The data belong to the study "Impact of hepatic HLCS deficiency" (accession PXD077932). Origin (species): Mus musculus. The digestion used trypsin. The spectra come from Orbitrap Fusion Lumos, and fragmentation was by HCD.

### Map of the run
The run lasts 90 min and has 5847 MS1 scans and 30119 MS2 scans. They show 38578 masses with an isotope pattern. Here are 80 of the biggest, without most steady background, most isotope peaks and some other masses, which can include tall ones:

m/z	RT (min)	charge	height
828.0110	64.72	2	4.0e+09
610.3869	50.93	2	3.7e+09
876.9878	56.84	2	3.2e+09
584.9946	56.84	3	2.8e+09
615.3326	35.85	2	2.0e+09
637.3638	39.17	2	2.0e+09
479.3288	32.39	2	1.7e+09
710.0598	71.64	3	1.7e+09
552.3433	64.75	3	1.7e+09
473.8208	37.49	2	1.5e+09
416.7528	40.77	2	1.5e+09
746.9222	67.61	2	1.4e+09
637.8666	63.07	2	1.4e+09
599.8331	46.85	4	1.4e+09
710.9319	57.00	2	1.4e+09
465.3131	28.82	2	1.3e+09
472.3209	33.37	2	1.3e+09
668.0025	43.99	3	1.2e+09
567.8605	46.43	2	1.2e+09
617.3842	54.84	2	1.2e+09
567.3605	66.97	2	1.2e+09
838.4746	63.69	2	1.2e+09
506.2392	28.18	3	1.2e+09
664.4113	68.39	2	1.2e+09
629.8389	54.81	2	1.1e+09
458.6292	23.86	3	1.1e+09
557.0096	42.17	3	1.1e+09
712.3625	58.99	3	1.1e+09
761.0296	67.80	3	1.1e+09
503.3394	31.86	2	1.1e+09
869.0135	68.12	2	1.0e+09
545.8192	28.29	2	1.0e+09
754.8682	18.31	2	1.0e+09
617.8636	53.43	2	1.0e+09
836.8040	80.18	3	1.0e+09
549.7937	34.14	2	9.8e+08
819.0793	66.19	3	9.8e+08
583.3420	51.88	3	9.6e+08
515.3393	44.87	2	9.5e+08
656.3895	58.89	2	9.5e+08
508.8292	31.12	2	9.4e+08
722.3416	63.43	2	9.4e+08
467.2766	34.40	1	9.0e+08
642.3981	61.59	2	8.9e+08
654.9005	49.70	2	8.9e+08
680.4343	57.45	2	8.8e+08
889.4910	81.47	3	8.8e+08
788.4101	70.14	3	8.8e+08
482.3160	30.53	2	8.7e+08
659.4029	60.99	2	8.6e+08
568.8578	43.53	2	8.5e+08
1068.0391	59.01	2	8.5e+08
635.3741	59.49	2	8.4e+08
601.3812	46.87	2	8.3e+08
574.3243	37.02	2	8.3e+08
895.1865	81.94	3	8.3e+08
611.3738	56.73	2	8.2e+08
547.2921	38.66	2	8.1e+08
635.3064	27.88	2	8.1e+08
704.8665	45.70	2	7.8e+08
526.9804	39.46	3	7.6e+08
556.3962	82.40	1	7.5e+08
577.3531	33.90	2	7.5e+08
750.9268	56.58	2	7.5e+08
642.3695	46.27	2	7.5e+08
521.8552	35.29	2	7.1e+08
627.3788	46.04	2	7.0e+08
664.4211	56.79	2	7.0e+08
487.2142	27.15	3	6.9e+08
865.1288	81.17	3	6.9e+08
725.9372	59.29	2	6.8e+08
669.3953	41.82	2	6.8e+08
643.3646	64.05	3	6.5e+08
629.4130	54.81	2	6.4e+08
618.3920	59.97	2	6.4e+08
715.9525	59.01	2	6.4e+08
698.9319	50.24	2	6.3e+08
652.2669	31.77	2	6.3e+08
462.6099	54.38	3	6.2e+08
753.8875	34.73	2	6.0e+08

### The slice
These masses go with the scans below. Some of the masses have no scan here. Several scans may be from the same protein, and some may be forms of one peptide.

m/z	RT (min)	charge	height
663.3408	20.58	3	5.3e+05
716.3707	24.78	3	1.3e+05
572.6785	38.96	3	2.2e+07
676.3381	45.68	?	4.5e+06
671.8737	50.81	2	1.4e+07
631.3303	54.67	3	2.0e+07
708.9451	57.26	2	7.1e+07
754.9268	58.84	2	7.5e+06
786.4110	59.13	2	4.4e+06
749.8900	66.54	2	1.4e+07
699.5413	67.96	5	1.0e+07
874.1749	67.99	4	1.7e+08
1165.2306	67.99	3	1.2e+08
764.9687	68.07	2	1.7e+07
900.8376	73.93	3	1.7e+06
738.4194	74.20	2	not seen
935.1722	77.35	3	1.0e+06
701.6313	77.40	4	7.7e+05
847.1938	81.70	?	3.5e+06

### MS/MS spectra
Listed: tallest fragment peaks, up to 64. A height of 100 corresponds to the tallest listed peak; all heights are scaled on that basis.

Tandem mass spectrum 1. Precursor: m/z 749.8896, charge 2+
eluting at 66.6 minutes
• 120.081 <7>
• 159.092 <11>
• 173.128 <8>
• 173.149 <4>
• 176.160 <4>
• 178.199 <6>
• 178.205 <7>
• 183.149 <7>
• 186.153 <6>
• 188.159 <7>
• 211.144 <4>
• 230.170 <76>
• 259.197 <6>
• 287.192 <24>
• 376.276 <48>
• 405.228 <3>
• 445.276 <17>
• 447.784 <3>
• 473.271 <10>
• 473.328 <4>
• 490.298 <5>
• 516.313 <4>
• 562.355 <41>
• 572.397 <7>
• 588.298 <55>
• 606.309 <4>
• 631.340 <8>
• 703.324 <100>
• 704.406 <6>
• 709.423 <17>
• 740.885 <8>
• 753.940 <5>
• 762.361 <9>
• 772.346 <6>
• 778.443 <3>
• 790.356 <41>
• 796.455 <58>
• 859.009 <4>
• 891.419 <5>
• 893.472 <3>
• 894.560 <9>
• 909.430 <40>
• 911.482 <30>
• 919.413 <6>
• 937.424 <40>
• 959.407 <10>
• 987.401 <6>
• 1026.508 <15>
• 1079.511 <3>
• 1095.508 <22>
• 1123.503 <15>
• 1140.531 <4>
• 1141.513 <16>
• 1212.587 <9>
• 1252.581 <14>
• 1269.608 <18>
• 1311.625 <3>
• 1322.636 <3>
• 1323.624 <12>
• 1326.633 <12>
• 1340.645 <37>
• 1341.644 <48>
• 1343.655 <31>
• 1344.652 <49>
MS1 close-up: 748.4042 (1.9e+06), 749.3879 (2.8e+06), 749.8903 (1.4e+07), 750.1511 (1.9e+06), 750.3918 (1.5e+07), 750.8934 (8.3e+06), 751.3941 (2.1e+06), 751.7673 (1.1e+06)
First choice: (tmt)-GWDDSFWK(tmt) (99%)
Protein: FGGY carbohydrate kinase domain-containing protein (Fggy, A2AJL3)
Peak annotations: imm. F at 120.081; imm. W at 159.092; cleaved tag at 230.170; a1 at 259.197; b1 at 287.192; y1 at 376.276; a2 at 445.276; b2 at 473.271; y2 at 562.355; b3 at 588.298; b4 at 703.324; y3 at 709.423; precursor-18^2 at 740.885; a5 at 762.361; b5-18 at 772.346; y4-18 at 778.443; b5 at 790.356; y4 at 796.455; y5-18 at 893.472; a6 at 909.430; y5 at 911.482; b6-18 at 919.413; b6 at 937.424; y6 at 1026.508; a7 at 1095.508; b7 at 1123.503; y7 at 1212.587

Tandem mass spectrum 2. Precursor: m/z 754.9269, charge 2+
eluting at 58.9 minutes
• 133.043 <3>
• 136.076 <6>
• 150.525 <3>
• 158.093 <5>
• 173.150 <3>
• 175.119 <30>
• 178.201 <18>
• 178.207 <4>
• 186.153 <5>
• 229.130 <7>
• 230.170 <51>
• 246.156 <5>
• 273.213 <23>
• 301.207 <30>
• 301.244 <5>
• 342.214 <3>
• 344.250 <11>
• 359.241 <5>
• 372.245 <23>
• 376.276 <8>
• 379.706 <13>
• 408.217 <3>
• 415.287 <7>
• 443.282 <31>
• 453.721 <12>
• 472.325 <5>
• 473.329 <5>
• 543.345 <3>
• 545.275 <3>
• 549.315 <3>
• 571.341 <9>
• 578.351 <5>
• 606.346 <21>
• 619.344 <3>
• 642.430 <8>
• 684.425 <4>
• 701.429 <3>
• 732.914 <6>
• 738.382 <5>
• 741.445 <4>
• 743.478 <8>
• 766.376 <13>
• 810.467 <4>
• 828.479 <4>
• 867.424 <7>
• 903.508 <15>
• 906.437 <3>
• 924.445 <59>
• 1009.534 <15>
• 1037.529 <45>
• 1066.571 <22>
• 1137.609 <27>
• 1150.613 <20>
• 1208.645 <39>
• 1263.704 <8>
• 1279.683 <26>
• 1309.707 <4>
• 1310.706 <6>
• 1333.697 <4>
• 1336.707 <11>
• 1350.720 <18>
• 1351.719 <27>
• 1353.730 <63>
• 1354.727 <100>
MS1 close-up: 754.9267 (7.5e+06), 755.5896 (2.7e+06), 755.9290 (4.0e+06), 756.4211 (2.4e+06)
First choice: (tmt)-AAAYC(cam)TGLLLAR (99%)
Protein: Large ribosomal subunit protein uL18 (Rpl5, P47962)
Peak annotations: imm. C(cam) at 133.043; imm. Y at 136.076; y1-17 at 158.093; y1 at 175.119; y2-17 at 229.130; cleaved tag at 230.170; y2 at 246.156; a1 at 273.213; b1 at 301.207; y3-17 at 342.214; a2 at 344.250; y3 at 359.241; b2 at 372.245; a3 at 415.287; b3 at 443.282; y4 at 472.325; a4 at 578.351; b4 at 606.346; y6 at 642.430; a5 at 738.382; y7 at 743.478; b5 at 766.376; b6 at 867.424; y8 at 903.508; b7-18 at 906.437; b7 at 924.445; a8 at 1009.534; b8 at 1037.529; y9 at 1066.571; y10 at 1137.609; b9 at 1150.613; y11 at 1208.645; b10 at 1263.704

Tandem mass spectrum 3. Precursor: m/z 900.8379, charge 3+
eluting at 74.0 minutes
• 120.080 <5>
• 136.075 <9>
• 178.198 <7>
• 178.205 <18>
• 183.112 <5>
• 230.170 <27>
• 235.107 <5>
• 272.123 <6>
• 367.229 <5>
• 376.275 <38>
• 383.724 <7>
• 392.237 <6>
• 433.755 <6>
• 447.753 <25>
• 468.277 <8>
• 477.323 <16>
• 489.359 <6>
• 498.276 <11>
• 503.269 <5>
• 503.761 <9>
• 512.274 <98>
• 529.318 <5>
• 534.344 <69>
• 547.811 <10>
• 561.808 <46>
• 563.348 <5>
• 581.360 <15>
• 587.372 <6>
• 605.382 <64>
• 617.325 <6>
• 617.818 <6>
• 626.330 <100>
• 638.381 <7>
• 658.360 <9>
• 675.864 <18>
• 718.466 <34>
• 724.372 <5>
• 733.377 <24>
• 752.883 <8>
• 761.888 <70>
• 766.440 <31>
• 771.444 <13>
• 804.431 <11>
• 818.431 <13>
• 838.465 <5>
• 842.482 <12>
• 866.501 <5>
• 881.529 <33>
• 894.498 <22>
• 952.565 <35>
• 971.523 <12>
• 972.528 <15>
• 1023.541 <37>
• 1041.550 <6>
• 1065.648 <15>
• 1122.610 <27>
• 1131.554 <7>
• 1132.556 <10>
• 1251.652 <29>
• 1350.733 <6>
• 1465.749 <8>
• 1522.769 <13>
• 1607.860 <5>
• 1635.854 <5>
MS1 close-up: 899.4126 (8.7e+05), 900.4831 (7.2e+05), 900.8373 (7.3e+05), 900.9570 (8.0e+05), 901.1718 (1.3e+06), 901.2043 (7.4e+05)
First choice: (tmt)-HTLGQQEVEVDGLIAYIAGTK(tmt) (99%)
Protein: N-acetylglucosamine-6-phosphate deacetylase (Amdhd2, Q8JZV7)
Peak annotations: imm. Y at 136.075; cleaved tag at 230.170; int(AY) at 235.107; int(VDG) at 272.123; b1 at 367.229; y1 at 376.275; b5^2 at 383.724; b6^2 at 447.753; b2 at 468.277; y2 at 477.323; b7-18^2 at 503.269; b7-17^2 at 503.761; b7^2 at 512.274; y3 at 534.344; b8^2 at 561.808; b3-18 at 563.348; b3 at 581.360; y4-18 at 587.372; y4 at 605.382; b9-18^2 at 617.325; b9-17^2 at 617.818; b9^2 at 626.330; b4 at 638.381; b10^2 at 675.864; y5 at 718.466; b11-18^2 at 724.372; b11^2 at 733.377; b12-18^2 at 752.883; b12^2 at 761.888; b5 at 766.440; b13^2 at 818.431; a6 at 866.501; y6 at 881.529; b6 at 894.498; y7 at 952.565; b7 at 1023.541; y8 at 1065.648; b8 at 1122.610; b9 at 1251.652; b10 at 1350.733; b11 at 1465.749; b12 at 1522.769; a13 at 1607.860; b13 at 1635.854

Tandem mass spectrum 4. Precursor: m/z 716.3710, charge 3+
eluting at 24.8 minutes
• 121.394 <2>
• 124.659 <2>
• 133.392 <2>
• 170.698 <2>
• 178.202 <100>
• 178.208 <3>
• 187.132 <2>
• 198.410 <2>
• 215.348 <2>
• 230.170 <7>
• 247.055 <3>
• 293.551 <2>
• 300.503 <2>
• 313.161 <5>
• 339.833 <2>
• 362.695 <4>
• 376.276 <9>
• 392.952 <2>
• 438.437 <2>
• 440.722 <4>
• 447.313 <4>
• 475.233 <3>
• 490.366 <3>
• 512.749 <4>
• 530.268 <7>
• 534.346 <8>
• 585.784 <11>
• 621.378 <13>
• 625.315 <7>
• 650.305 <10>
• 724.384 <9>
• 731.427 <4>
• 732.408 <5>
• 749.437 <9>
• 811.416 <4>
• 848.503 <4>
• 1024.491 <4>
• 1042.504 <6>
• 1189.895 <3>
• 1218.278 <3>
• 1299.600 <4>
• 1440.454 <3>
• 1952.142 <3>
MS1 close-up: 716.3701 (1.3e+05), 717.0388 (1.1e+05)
First choice: (tmt)-EHEVSSSGQEVQSSAK(tmt) (99%)
Protein: Keratin, type I cytoskeletal 9 (KRT9, P35527, Homo sapiens) (or a close relative), a common contaminant
Peak annotations: cleaved tag at 230.170; b3^2 at 313.161; b4^2 at 362.695; y1 at 376.276; b6-18^2 at 440.722; y2 at 447.313; b8-18^2 at 512.749; y3 at 534.346; b9^2 at 585.784; y4 at 621.378; b3 at 625.315; b10^2 at 650.305; b4 at 724.384; y5-18 at 731.427; y5-17 at 732.408; y5 at 749.437; b5 at 811.416; y6 at 848.503; b8-18 at 1024.491; b8 at 1042.504; b10 at 1299.600

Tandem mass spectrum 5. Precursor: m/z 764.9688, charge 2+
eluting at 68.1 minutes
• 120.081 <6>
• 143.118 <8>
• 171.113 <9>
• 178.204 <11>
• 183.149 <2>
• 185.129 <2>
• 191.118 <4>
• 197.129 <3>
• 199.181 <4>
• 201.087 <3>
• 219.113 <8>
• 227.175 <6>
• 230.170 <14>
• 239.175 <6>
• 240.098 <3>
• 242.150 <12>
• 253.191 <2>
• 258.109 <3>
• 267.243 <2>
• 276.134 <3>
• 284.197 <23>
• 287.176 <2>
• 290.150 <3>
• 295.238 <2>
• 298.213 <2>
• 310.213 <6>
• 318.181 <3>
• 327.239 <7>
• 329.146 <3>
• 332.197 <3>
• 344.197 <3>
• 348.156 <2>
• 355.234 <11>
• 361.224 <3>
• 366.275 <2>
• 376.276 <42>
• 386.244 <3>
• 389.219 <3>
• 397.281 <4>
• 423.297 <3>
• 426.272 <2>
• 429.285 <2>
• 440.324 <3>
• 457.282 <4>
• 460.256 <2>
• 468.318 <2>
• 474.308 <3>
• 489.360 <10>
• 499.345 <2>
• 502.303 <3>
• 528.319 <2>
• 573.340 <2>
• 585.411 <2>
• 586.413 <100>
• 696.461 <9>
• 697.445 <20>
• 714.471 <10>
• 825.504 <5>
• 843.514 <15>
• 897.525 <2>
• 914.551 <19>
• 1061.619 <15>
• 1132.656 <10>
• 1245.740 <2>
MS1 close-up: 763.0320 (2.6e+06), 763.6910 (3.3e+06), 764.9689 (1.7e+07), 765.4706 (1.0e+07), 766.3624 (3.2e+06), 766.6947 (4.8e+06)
First choice: GLLLAFAEQPIK(tmt) (99%)
Protein: FGGY carbohydrate kinase domain-containing protein (Fggy, A2AJL3)
Peak annotations: imm. F at 120.081; a2 at 143.118; b2 at 171.113; int(LA) at 185.129; int(AF-28) at 191.118; int(LL-28) at 199.181; int(AE) at 201.087; int(AF) at 219.113; int(LL) at 227.175; cleaved tag at 230.170; int(EQ-18) at 240.098; int(EQ) at 258.109; b3 at 284.197; int(AFA) at 290.150; int(LLA) at 298.213; int(AEQ) at 329.146; int(LAF) at 332.197; int(FAE) at 348.156; y1 at 376.276; b4 at 397.281; a5 at 440.324; b5 at 468.318; y2 at 489.360; y3 at 586.413; y4-18 at 696.461; y4-17 at 697.445; y4 at 714.471; y5-18 at 825.504; y5 at 843.514; y6-17 at 897.525; y6 at 914.551; y7 at 1061.619; y8 at 1132.656; y9 at 1245.740

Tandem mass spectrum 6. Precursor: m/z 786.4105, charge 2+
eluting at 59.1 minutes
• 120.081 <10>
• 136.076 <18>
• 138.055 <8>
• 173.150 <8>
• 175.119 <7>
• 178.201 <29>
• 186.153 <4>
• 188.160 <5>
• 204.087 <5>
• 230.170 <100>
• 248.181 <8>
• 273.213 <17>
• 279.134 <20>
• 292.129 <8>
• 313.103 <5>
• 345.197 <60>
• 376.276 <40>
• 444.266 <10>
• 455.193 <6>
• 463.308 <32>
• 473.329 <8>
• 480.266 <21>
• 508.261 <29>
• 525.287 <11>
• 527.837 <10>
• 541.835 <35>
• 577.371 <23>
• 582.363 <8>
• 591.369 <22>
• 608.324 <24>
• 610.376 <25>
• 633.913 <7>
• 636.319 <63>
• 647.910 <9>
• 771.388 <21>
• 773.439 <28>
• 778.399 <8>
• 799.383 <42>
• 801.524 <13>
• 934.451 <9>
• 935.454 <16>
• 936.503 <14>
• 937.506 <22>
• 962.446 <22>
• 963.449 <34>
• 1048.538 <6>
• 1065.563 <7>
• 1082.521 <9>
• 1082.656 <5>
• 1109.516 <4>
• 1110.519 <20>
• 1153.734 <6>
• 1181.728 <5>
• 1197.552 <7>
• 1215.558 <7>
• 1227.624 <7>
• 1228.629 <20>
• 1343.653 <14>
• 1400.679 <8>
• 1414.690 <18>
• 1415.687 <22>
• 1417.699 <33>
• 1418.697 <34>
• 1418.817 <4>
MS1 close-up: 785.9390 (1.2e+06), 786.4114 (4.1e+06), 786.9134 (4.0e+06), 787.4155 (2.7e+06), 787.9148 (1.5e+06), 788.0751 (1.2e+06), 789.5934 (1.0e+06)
First choice: (tmt)-DYQYYFSK(tmt) (99%)
Protein: Macrophage mannose receptor 1 (Mrc1, Q61830)
Peak annotations: imm. F at 120.081; imm. Y at 136.076; cleaved tag at 230.170; b1 at 345.197; y1 at 376.276; int(YQY) at 455.193; y2 at 463.308; a2 at 480.266; b2 at 508.261; a3 at 608.324; y3 at 610.376; b3 at 636.319; a4 at 771.388; y4 at 773.439; b4 at 799.383; a5 at 934.451; y5 at 936.503; b5 at 962.446; b6 at 1109.516; y7 at 1227.624

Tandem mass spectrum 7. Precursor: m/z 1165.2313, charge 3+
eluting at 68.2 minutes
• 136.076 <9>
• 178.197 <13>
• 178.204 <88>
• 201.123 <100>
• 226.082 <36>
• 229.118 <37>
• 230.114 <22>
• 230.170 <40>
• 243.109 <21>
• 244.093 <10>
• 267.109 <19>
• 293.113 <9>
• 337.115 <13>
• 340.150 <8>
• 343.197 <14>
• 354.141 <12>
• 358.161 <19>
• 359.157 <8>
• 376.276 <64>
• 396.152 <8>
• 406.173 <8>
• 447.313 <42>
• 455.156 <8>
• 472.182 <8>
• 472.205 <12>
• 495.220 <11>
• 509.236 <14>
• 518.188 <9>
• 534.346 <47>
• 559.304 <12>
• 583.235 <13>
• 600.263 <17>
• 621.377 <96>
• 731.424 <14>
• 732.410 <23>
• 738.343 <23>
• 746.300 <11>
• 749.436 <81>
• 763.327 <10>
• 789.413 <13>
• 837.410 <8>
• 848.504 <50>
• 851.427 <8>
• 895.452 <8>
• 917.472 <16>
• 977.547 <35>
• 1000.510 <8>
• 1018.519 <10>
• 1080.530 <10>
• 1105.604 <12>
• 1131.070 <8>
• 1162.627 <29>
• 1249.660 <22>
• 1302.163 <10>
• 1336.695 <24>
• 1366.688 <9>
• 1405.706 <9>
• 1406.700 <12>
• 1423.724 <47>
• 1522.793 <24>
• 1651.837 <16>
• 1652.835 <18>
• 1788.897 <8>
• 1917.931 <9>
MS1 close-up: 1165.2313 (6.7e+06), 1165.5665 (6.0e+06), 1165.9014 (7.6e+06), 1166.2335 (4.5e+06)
Relative to scan 4, the neutral mass is about 1346.58 Da heavier. Shared peaks include scan 4's y1, y2, y3, y4, y5 and y6.
First choice: DIENQYETQITQIEHEVSSSGQEVQSSAK(tmt) (99%)
Protein: Keratin, type I cytoskeletal 9 (KRT9, P35527, Homo sapiens) (or a close relative), a common contaminant
Peak annotations: imm. Y at 136.076; a2 at 201.123; int(EN-18) at 226.082; b2 at 229.118; int(TQ) at 230.114; cleaved tag at 230.170; int(NQ) at 243.109; int(EN) at 244.093; int(EH) at 267.109; int(YE) at 293.113; b3-18 at 340.150; int(TQI) at 343.197; b3 at 358.161; int(ETQ) at 359.157; y1 at 376.276; int(EHE) at 396.152; int(NQY) at 406.173; y2 at 447.313; b4 at 472.205; int(EHEV) at 495.220; int(IEHE) at 509.236; y3 at 534.346; b5-17 at 583.235; b5 at 600.263; y4 at 621.377; y5-18 at 731.424; y5-17 at 732.410; b6-17 at 746.300; y5 at 749.436; b6 at 763.327; y6 at 848.504; y7 at 977.547; y8 at 1105.604; y9 at 1162.627; y10 at 1249.660; y11 at 1336.695; y12-18 at 1405.706; y12-17 at 1406.700; y12 at 1423.724; y13 at 1522.793; y14 at 1651.837; y14+i at 1652.835; y15 at 1788.897; y16 at 1917.931

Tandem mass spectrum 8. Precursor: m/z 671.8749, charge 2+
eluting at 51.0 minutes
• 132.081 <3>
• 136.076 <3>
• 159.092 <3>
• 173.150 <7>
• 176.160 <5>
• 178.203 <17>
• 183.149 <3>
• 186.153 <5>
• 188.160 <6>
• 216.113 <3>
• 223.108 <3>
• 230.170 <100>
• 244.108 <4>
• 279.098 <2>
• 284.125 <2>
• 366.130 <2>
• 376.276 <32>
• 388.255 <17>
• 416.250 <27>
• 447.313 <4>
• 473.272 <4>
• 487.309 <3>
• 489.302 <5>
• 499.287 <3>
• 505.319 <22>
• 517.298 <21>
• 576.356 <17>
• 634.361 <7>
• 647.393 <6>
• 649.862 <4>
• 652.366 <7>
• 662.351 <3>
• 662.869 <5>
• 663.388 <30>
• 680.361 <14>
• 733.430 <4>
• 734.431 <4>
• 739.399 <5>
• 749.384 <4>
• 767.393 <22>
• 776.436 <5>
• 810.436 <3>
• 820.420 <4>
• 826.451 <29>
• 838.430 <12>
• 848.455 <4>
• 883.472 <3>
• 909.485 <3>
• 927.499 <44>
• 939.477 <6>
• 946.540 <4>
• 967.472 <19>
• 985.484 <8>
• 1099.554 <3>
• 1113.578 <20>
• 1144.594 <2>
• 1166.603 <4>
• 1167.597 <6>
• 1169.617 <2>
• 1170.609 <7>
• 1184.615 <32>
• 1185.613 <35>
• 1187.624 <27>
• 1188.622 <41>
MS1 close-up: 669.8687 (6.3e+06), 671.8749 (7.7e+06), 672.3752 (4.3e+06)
First choice: (tmt)-WTYSAEK(tmt) (99%)
Protein: FGGY carbohydrate kinase domain-containing protein (Fggy, A2AJL3)
Peak annotations: imm. Y at 136.076; imm. W at 159.092; cleaved tag at 230.170; y1 at 376.276; a1 at 388.255; b1 at 416.250; y2-18 at 487.309; a2 at 489.302; b2-18 at 499.287; y2 at 505.319; b2 at 517.298; y3 at 576.356; a3 at 652.366; b3-18 at 662.351; precursor-18^2 at 662.869; y4 at 663.388; b3 at 680.361; a4 at 739.399; b4-18 at 749.384; b4 at 767.393; a5 at 810.436; b5-18 at 820.420; y5 at 826.451; b5 at 838.430; y6-18 at 909.485; y6 at 927.499; a6 at 939.477; b6 at 967.472

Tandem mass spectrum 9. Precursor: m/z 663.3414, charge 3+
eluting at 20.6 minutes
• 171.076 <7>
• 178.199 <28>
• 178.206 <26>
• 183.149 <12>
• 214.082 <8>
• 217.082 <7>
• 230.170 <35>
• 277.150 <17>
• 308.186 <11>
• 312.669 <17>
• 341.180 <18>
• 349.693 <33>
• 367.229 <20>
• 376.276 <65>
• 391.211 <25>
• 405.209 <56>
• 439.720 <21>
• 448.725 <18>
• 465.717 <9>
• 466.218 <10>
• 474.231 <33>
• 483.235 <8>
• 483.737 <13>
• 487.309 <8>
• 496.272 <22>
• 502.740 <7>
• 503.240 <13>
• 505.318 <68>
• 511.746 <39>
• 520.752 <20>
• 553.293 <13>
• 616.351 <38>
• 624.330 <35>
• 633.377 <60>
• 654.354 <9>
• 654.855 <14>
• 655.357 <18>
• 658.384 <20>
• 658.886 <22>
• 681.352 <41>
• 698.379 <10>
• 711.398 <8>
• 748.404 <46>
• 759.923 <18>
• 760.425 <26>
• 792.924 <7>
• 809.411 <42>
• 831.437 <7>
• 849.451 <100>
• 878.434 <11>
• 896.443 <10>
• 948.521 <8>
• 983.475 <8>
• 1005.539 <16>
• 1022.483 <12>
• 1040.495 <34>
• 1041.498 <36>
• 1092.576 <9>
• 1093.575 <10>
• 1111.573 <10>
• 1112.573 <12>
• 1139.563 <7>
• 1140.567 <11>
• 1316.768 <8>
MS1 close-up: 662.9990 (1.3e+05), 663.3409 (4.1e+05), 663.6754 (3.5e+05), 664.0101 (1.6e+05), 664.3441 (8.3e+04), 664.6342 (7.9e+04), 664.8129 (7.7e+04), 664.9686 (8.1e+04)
First choice: (tmt)-HEGAGQSSGVTDQEK(tmt) (99%)
Protein: CCR4-NOT transcription complex subunit 10 (Cnot10, Q8BH15)
Peak annotations: int(TD) at 217.082; cleaved tag at 230.170; b3^2 at 277.150; y3-18^2 at 308.186; b4^2 at 312.669; b5^2 at 341.180; b1 at 367.229; y1 at 376.276; b6^2 at 405.209; b7-18^2 at 439.720; b7^2 at 448.725; b8-18^2 at 483.235; y2-18 at 487.309; b2 at 496.272; y2 at 505.318; b9-18^2 at 511.746; b9^2 at 520.752; b3 at 553.293; y3-17 at 616.351; b4 at 624.330; y3 at 633.377; b5 at 681.352; y4 at 748.404; b6 at 809.411; y5-18 at 831.437; y5 at 849.451; b7-18 at 878.434; b7 at 896.443; y6 at 948.521; b8 at 983.475; y7 at 1005.539; b9-18 at 1022.483; b9 at 1040.495; b9+i at 1041.498; y8 at 1092.576; y8+i at 1093.575; a10 at 1111.573; a10+i at 1112.573; b10 at 1139.563

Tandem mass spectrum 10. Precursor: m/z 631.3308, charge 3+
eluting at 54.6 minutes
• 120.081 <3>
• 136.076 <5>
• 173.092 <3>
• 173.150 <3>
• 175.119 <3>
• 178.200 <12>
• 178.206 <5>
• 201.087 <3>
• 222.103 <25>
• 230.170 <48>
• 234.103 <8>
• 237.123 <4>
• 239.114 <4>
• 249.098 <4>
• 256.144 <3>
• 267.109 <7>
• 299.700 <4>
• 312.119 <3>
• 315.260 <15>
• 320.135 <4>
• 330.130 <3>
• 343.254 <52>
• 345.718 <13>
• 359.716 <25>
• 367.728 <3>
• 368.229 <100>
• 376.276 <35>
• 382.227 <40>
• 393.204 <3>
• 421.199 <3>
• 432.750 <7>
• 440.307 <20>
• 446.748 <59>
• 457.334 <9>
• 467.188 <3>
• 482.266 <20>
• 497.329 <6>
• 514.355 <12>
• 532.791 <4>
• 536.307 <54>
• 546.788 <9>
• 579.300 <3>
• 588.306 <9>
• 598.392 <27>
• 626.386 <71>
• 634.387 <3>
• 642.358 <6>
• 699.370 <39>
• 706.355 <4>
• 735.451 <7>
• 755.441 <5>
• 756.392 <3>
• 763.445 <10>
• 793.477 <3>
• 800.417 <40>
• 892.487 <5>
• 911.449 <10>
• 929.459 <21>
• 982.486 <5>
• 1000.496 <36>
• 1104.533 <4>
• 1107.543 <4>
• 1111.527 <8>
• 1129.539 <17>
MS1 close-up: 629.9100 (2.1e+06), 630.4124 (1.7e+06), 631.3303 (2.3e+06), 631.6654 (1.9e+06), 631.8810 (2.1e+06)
First choice: (tmt)-LPWHEAETYC(cam)K(tmt) (99%)
Protein: Macrophage mannose receptor 1 (Mrc1, Q61830)
Peak annotations: imm. Y at 136.076; int(EA-28) at 173.092; int(EA) at 201.087; cleaved tag at 230.170; int(HE-28) at 239.114; int(HE-18) at 249.098; int(HE) at 267.109; int(EAE-18) at 312.119; a1 at 315.260; int(EAE) at 330.130; b1 at 343.254; y1 at 376.276; b4^2 at 382.227; int(PWH) at 421.199; b2 at 440.307; b5^2 at 446.748; int(HEAE) at 467.188; b6^2 at 482.266; y2 at 536.307; b7^2 at 546.788; b8-18^2 at 588.306; a3 at 598.392; b3 at 626.386; y3 at 699.370; a4 at 735.451; b4 at 763.445; y4 at 800.417; b5 at 892.487; y5-18 at 911.449; y5 at 929.459; y6-18 at 982.486; y6 at 1000.496; y7-18 at 1111.527; y7 at 1129.539

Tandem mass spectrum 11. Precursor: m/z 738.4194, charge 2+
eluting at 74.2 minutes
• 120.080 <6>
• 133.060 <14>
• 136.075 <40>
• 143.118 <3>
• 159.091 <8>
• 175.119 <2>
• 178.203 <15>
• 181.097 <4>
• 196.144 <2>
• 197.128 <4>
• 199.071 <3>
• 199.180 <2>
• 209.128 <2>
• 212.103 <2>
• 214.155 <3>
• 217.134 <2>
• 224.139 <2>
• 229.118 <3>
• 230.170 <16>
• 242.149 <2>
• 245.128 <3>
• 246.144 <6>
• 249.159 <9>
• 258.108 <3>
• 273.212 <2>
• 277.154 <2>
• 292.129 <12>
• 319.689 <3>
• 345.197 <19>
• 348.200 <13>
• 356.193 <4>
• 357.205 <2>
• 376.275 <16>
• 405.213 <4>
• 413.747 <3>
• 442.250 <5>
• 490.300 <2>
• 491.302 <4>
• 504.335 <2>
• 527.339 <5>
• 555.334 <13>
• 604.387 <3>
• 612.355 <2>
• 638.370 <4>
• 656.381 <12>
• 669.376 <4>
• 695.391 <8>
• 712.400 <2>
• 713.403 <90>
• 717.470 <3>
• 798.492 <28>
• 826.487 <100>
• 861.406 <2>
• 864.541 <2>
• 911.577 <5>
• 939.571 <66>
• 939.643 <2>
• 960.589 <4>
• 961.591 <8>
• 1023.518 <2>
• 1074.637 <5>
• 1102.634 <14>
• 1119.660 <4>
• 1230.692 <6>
First choice: (tmt)-DPLTGILYQIN (99%)
Protein: Macrophage mannose receptor 1 (Mrc1, Q61830)
Peak annotations: y1 at 133.060; imm. Y at 136.075; int(QI-28) at 214.155; y2-17 at 229.118; cleaved tag at 230.170; int(QI) at 242.149; y2 at 246.144; int(LY-28) at 249.159; int(LY) at 277.154; int(YQ) at 292.129; b1 at 345.197; y3-18 at 356.193; int(LYQ) at 405.213; b2 at 442.250; a3 at 527.339; b3 at 555.334; b4-18 at 638.370; b4 at 656.381; b5-18 at 695.391; b5 at 713.403; a6 at 798.492; b6 at 826.487; a7 at 911.577; b7 at 939.571; a8 at 1074.637; b8 at 1102.634; b9 at 1230.692

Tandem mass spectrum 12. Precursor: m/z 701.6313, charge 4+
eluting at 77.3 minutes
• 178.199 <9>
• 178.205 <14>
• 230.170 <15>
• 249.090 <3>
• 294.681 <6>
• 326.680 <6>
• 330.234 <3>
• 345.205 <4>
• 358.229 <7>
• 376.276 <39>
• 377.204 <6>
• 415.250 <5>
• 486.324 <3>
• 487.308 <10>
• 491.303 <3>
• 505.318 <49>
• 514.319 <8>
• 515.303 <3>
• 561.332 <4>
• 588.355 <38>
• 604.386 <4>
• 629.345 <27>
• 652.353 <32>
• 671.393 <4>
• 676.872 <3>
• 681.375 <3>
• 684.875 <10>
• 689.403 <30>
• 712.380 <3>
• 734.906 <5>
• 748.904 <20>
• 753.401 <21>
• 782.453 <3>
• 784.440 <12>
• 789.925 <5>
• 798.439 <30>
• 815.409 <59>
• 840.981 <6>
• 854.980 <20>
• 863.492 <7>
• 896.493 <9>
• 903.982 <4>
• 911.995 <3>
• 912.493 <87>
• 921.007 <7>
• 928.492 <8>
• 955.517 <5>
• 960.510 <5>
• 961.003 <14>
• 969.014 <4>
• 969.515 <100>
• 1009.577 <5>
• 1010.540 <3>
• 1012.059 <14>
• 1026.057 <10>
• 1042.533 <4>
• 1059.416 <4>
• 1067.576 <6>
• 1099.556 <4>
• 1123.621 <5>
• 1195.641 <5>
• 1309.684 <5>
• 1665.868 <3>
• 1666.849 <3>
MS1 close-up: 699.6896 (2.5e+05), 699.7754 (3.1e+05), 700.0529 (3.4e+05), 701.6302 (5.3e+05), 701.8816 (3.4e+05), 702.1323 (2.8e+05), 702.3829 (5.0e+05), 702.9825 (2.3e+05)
First choice: (tmt)-QGVDADINGLRQVLDNLTM(ox)EK(tmt) (99%)
Protein: Keratin, type I cytoskeletal 9 (KRT9, P35527, Homo sapiens) (or a close relative), a common contaminant
Peak annotations: cleaved tag at 230.170; int(TM(ox)) at 249.090; y3-64^2 at 294.681; y3^2 at 326.680; a1 at 330.234; y4-64^2 at 345.205; b1 at 358.229; y1 at 376.276; y4^2 at 377.204; b2 at 415.250; a3 at 486.324; y2-18 at 487.308; y2 at 505.318; b3 at 514.319; y3-64 at 588.355; b4 at 629.345; y3 at 652.353; b11^2 at 684.875; y4-64 at 689.403; b12^2 at 748.904; y4 at 753.401; b13-17^2 at 789.925; b13^2 at 798.439; b6 at 815.409; b14^2 at 854.980; b15-17^2 at 903.982; b15^2 at 912.493; b7 at 928.492; b16-18^2 at 960.510; b16-17^2 at 961.003; b16^2 at 969.515; b17^2 at 1026.057; b8 at 1042.533; b18-18^2 at 1067.576; b9 at 1099.556

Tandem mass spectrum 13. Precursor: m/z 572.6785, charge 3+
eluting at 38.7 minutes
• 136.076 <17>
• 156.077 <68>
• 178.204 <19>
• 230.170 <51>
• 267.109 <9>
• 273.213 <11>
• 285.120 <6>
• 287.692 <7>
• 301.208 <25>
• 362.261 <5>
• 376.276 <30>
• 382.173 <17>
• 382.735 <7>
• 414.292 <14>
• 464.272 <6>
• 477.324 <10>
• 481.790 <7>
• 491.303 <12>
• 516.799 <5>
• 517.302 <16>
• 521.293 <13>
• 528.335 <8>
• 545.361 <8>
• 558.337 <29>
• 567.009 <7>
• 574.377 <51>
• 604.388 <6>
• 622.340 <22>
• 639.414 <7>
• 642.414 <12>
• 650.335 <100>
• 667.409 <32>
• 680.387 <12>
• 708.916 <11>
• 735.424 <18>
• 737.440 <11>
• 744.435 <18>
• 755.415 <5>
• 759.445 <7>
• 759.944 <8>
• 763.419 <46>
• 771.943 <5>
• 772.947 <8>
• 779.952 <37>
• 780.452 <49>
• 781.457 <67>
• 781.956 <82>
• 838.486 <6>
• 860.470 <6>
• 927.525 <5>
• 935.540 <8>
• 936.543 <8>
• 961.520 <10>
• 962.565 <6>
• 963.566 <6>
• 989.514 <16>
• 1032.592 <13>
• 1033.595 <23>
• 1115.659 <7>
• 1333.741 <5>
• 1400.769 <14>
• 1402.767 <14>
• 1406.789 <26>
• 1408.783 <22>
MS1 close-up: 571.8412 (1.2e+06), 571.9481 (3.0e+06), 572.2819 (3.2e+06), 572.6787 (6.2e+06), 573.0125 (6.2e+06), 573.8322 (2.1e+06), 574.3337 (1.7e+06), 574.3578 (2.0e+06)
First choice: (tmt)-ALNRPPTYPTK(tmt) (99%)
Protein: Eukaryotic translation initiation factor 5 (Eif5, P59325)
Peak annotations: imm. Y at 136.076; cleaved tag at 230.170; a1 at 273.213; y3^2 at 287.692; b1 at 301.208; y1 at 376.276; b5-17^2 at 382.735; b2 at 414.292; y2 at 477.324; b7-17^2 at 481.790; y7^2 at 516.799; b3 at 528.335; precursor-17^3 at 567.009; y3 at 574.377; b4-17 at 667.409; y4 at 737.440; y5 at 838.486; y6 at 935.540; y6+i at 936.543; b7-17 at 962.565; b7-17+i at 963.566; y7 at 1032.592

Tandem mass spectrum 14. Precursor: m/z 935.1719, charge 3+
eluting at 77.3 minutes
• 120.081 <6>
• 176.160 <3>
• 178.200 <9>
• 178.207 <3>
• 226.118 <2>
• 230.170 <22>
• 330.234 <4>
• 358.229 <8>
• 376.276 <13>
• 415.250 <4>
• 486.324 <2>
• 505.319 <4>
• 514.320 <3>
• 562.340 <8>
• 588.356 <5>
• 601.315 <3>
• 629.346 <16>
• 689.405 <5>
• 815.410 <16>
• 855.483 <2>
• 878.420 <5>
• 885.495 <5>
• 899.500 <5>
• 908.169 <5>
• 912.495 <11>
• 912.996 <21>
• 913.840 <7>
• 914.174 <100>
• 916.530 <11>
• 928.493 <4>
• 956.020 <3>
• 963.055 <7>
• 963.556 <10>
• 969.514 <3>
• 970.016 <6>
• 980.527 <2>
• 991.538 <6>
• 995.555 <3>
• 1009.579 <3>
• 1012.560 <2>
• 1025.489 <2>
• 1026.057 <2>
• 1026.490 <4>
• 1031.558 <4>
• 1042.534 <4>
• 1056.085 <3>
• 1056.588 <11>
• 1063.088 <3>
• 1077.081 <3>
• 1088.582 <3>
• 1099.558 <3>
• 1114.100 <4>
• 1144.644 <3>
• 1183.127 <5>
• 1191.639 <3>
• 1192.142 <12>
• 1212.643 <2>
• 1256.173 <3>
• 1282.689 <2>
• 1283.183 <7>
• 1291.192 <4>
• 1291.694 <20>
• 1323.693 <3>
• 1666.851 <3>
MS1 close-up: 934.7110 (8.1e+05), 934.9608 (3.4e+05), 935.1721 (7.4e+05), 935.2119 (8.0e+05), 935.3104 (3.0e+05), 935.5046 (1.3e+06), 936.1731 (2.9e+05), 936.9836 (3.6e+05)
The same neutral mass as scan 12, at another charge and at about the same time. Recurring here: that scan's b7, b8, b9, b15^2, b16^2, b17^2, y1 and y2.
First choice: (tmt)-QGVDADINGLRQVLDNLTM(ox)EK(tmt) (99%)
Protein: Keratin, type I cytoskeletal 9 (KRT9, P35527, Homo sapiens) (or a close relative), a common contaminant
Peak annotations: cleaved tag at 230.170; a1 at 330.234; b1 at 358.229; y1 at 376.276; b2 at 415.250; a3 at 486.324; y2 at 505.319; b3 at 514.320; y3-64 at 588.356; b4 at 629.346; y4-64 at 689.405; b6 at 815.410; b15^2 at 912.495; b15^2+i at 912.996; precursor-64^3 at 913.840; y6-64 at 916.530; b7 at 928.493; b16^2 at 969.514; b16^2+i at 970.016; y6 at 980.527; b17^2 at 1026.057; y7-64 at 1031.558; b8 at 1042.534; b9 at 1099.558; y8-64 at 1144.644; b10 at 1212.643

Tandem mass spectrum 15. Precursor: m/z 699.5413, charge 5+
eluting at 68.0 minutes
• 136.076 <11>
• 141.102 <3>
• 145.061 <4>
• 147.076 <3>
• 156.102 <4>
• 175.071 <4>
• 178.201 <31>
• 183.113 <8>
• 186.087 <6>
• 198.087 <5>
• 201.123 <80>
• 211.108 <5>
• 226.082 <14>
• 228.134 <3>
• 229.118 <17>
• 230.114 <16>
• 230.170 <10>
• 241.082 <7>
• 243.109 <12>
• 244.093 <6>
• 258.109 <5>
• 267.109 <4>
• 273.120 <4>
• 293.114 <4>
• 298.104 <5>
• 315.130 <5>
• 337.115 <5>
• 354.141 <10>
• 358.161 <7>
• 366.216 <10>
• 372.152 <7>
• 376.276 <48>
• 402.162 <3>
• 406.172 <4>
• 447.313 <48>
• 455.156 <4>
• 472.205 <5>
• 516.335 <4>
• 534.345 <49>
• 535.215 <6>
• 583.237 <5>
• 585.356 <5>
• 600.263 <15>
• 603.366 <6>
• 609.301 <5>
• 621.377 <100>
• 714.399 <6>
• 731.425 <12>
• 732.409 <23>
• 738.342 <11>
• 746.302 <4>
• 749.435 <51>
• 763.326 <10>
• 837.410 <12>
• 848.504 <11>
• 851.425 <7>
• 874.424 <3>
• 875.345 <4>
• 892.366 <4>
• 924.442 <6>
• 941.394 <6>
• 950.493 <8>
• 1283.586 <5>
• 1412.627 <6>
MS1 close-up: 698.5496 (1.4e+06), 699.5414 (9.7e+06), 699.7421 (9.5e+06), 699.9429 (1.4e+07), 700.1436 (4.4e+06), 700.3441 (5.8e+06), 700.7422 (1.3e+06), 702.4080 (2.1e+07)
The same neutral mass as scan 7, in a different charge state and at about the same time. Shared peaks include that scan's b5, b6, y1, y2, y3, y4, y5 and y6.
First choice: DIENQYETQITQIEHEVSSSGQEVQSSAK(tmt) (90%)
Protein: Keratin, type I cytoskeletal 9 (KRT9, P35527, Homo sapiens) (or a close relative), a common contaminant
Peak annotations: imm. Y at 136.076; int(SG) at 145.061; int(SS-28) at 147.076; int(SS) at 175.071; int(GQ) at 186.087; a2 at 201.123; b2-18 at 211.108; int(EN-18) at 226.082; int(VQ) at 228.134; b2 at 229.118; int(TQ) at 230.114; cleaved tag at 230.170; int(NQ) at 243.109; int(EN) at 244.093; int(QE) at 258.109; int(EH) at 267.109; int(SGQ) at 273.120; int(YE) at 293.114; int(GQE) at 315.130; int(ENQ-18) at 354.141; b3 at 358.161; y5-18^2 at 366.216; int(ENQ) at 372.152; y1 at 376.276; int(SGQE) at 402.162; int(NQY) at 406.172; y2 at 447.313; b4 at 472.205; y3-18 at 516.335; y3 at 534.345; int(ENQY) at 535.215; b5-17 at 583.237; b5 at 600.263; y4-18 at 603.366; y4 at 621.377; y5-18 at 731.425; y5-17 at 732.409; b6-17 at 746.302; y5 at 749.435; b6 at 763.326; y6 at 848.504; b7-17 at 875.345; b7 at 892.366

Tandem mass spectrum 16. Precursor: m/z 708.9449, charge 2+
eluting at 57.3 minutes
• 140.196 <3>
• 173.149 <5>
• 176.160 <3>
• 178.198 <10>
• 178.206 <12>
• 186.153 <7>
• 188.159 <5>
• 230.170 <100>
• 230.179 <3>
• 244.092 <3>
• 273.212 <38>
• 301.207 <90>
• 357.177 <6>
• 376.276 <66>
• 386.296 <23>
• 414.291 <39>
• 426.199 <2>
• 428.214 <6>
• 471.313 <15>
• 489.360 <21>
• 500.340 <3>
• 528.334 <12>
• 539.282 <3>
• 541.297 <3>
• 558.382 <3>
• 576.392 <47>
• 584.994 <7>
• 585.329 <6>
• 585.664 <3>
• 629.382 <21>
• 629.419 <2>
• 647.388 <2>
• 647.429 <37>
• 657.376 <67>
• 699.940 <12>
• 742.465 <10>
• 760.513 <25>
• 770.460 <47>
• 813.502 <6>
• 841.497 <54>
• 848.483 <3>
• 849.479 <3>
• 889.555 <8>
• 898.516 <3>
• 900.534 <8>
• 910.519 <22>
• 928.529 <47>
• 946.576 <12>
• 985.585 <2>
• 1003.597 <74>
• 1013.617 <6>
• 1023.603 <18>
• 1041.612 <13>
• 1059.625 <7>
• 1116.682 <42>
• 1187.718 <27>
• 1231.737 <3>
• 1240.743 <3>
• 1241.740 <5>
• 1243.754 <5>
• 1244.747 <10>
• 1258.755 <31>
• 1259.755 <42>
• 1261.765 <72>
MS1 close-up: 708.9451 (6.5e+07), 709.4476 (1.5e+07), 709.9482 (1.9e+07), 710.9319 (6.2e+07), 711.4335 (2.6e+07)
First choice: (tmt)-AIGGELASIK(tmt) (99%)
Protein: Macrophage mannose receptor 1 (Mrc1, Q61830)
Peak annotations: cleaved tag at 230.170; int(GGE) at 244.092; a1 at 273.212; b1 at 301.207; int(IGGE) at 357.177; y1 at 376.276; a2 at 386.296; b2 at 414.291; b3 at 471.313; y2 at 489.360; a4 at 500.340; b4 at 528.334; y3-18 at 558.382; y3 at 576.392; a5 at 629.382; y4-18 at 629.419; y4 at 647.429; b5 at 657.376; precursor-18^2 at 699.940; a6 at 742.465; y5 at 760.513; b6 at 770.460; a7 at 813.502; b7 at 841.497; y6 at 889.555; a8 at 900.534; b8-18 at 910.519; b8 at 928.529; y7 at 946.576; y8-18 at 985.585; y8 at 1003.597; a9 at 1013.617; b9-18 at 1023.603; b9 at 1041.612; y9 at 1116.682

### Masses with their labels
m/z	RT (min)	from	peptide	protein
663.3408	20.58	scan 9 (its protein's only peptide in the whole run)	(tmt)-HEGAGQSSGVTDQEK(tmt)	Cnot10 (rests on one peptide)
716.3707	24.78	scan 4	(tmt)-EHEVSSSGQEVQSSAK(tmt)	KRT9 of Homo sapiens (or a close relative), a contaminant
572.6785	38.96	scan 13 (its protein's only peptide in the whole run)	(tmt)-ALNRPPTYPTK(tmt)	Eif5 (rests on one peptide)
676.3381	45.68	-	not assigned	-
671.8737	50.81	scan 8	(tmt)-WTYSAEK(tmt)	Fggy
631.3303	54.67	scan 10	(tmt)-LPWHEAETYC(cam)K(tmt)	Mrc1
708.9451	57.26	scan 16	(tmt)-AIGGELASIK(tmt)	Mrc1
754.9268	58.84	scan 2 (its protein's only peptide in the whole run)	(tmt)-AAAYC(cam)TGLLLAR	Rpl5 (rests on one peptide)
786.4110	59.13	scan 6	(tmt)-DYQYYFSK(tmt)	Mrc1
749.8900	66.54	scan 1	(tmt)-GWDDSFWK(tmt)	Fggy
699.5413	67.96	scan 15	DIENQYETQITQIEHEVSSSGQEVQSSAK(tmt)	KRT9 of Homo sapiens (or a close relative), a contaminant
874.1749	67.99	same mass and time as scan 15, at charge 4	DIENQYETQITQIEHEVSSSGQEVQSSAK(tmt)	KRT9 of Homo sapiens (or a close relative), a contaminant
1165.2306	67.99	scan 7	DIENQYETQITQIEHEVSSSGQEVQSSAK(tmt)	KRT9 of Homo sapiens (or a close relative), a contaminant
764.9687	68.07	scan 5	GLLLAFAEQPIK(tmt)	Fggy
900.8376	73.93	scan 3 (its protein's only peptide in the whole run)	(tmt)-HTLGQQEVEVDGLIAYIAGTK(tmt)	Amdhd2 (rests on one peptide)
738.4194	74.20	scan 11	(tmt)-DPLTGILYQIN	Mrc1
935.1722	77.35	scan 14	(tmt)-QGVDADINGLRQVLDNLTM(ox)EK(tmt)	KRT9 of Homo sapiens (or a close relative), a contaminant
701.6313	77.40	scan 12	(tmt)-QGVDADINGLRQVLDNLTM(ox)EK(tmt)	KRT9 of Homo sapiens (or a close relative), a contaminant
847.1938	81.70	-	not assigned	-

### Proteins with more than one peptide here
- Scans 1, 5 and 8: 3 peptides of FGGY carbohydrate kinase domain-containing protein (Fggy, A2AJL3). These scans cover residues 32-43 and 195-209 of its 552 residues.
- Scans 4, 7, 12, 14 and 15: 3 peptides of Keratin, type I cytoskeletal 9 (KRT9, P35527, Homo sapiens), a common contaminant. These scans cover residues 251-271 and 340-368 of its 623 residues.
- Scans 6, 10, 11 and 16: 4 peptides of Macrophage mannose receptor 1 (Mrc1, Q61830). These scans cover residues 223-233, 682-691, 809-816 and 1113-1123 of its 1456 residues.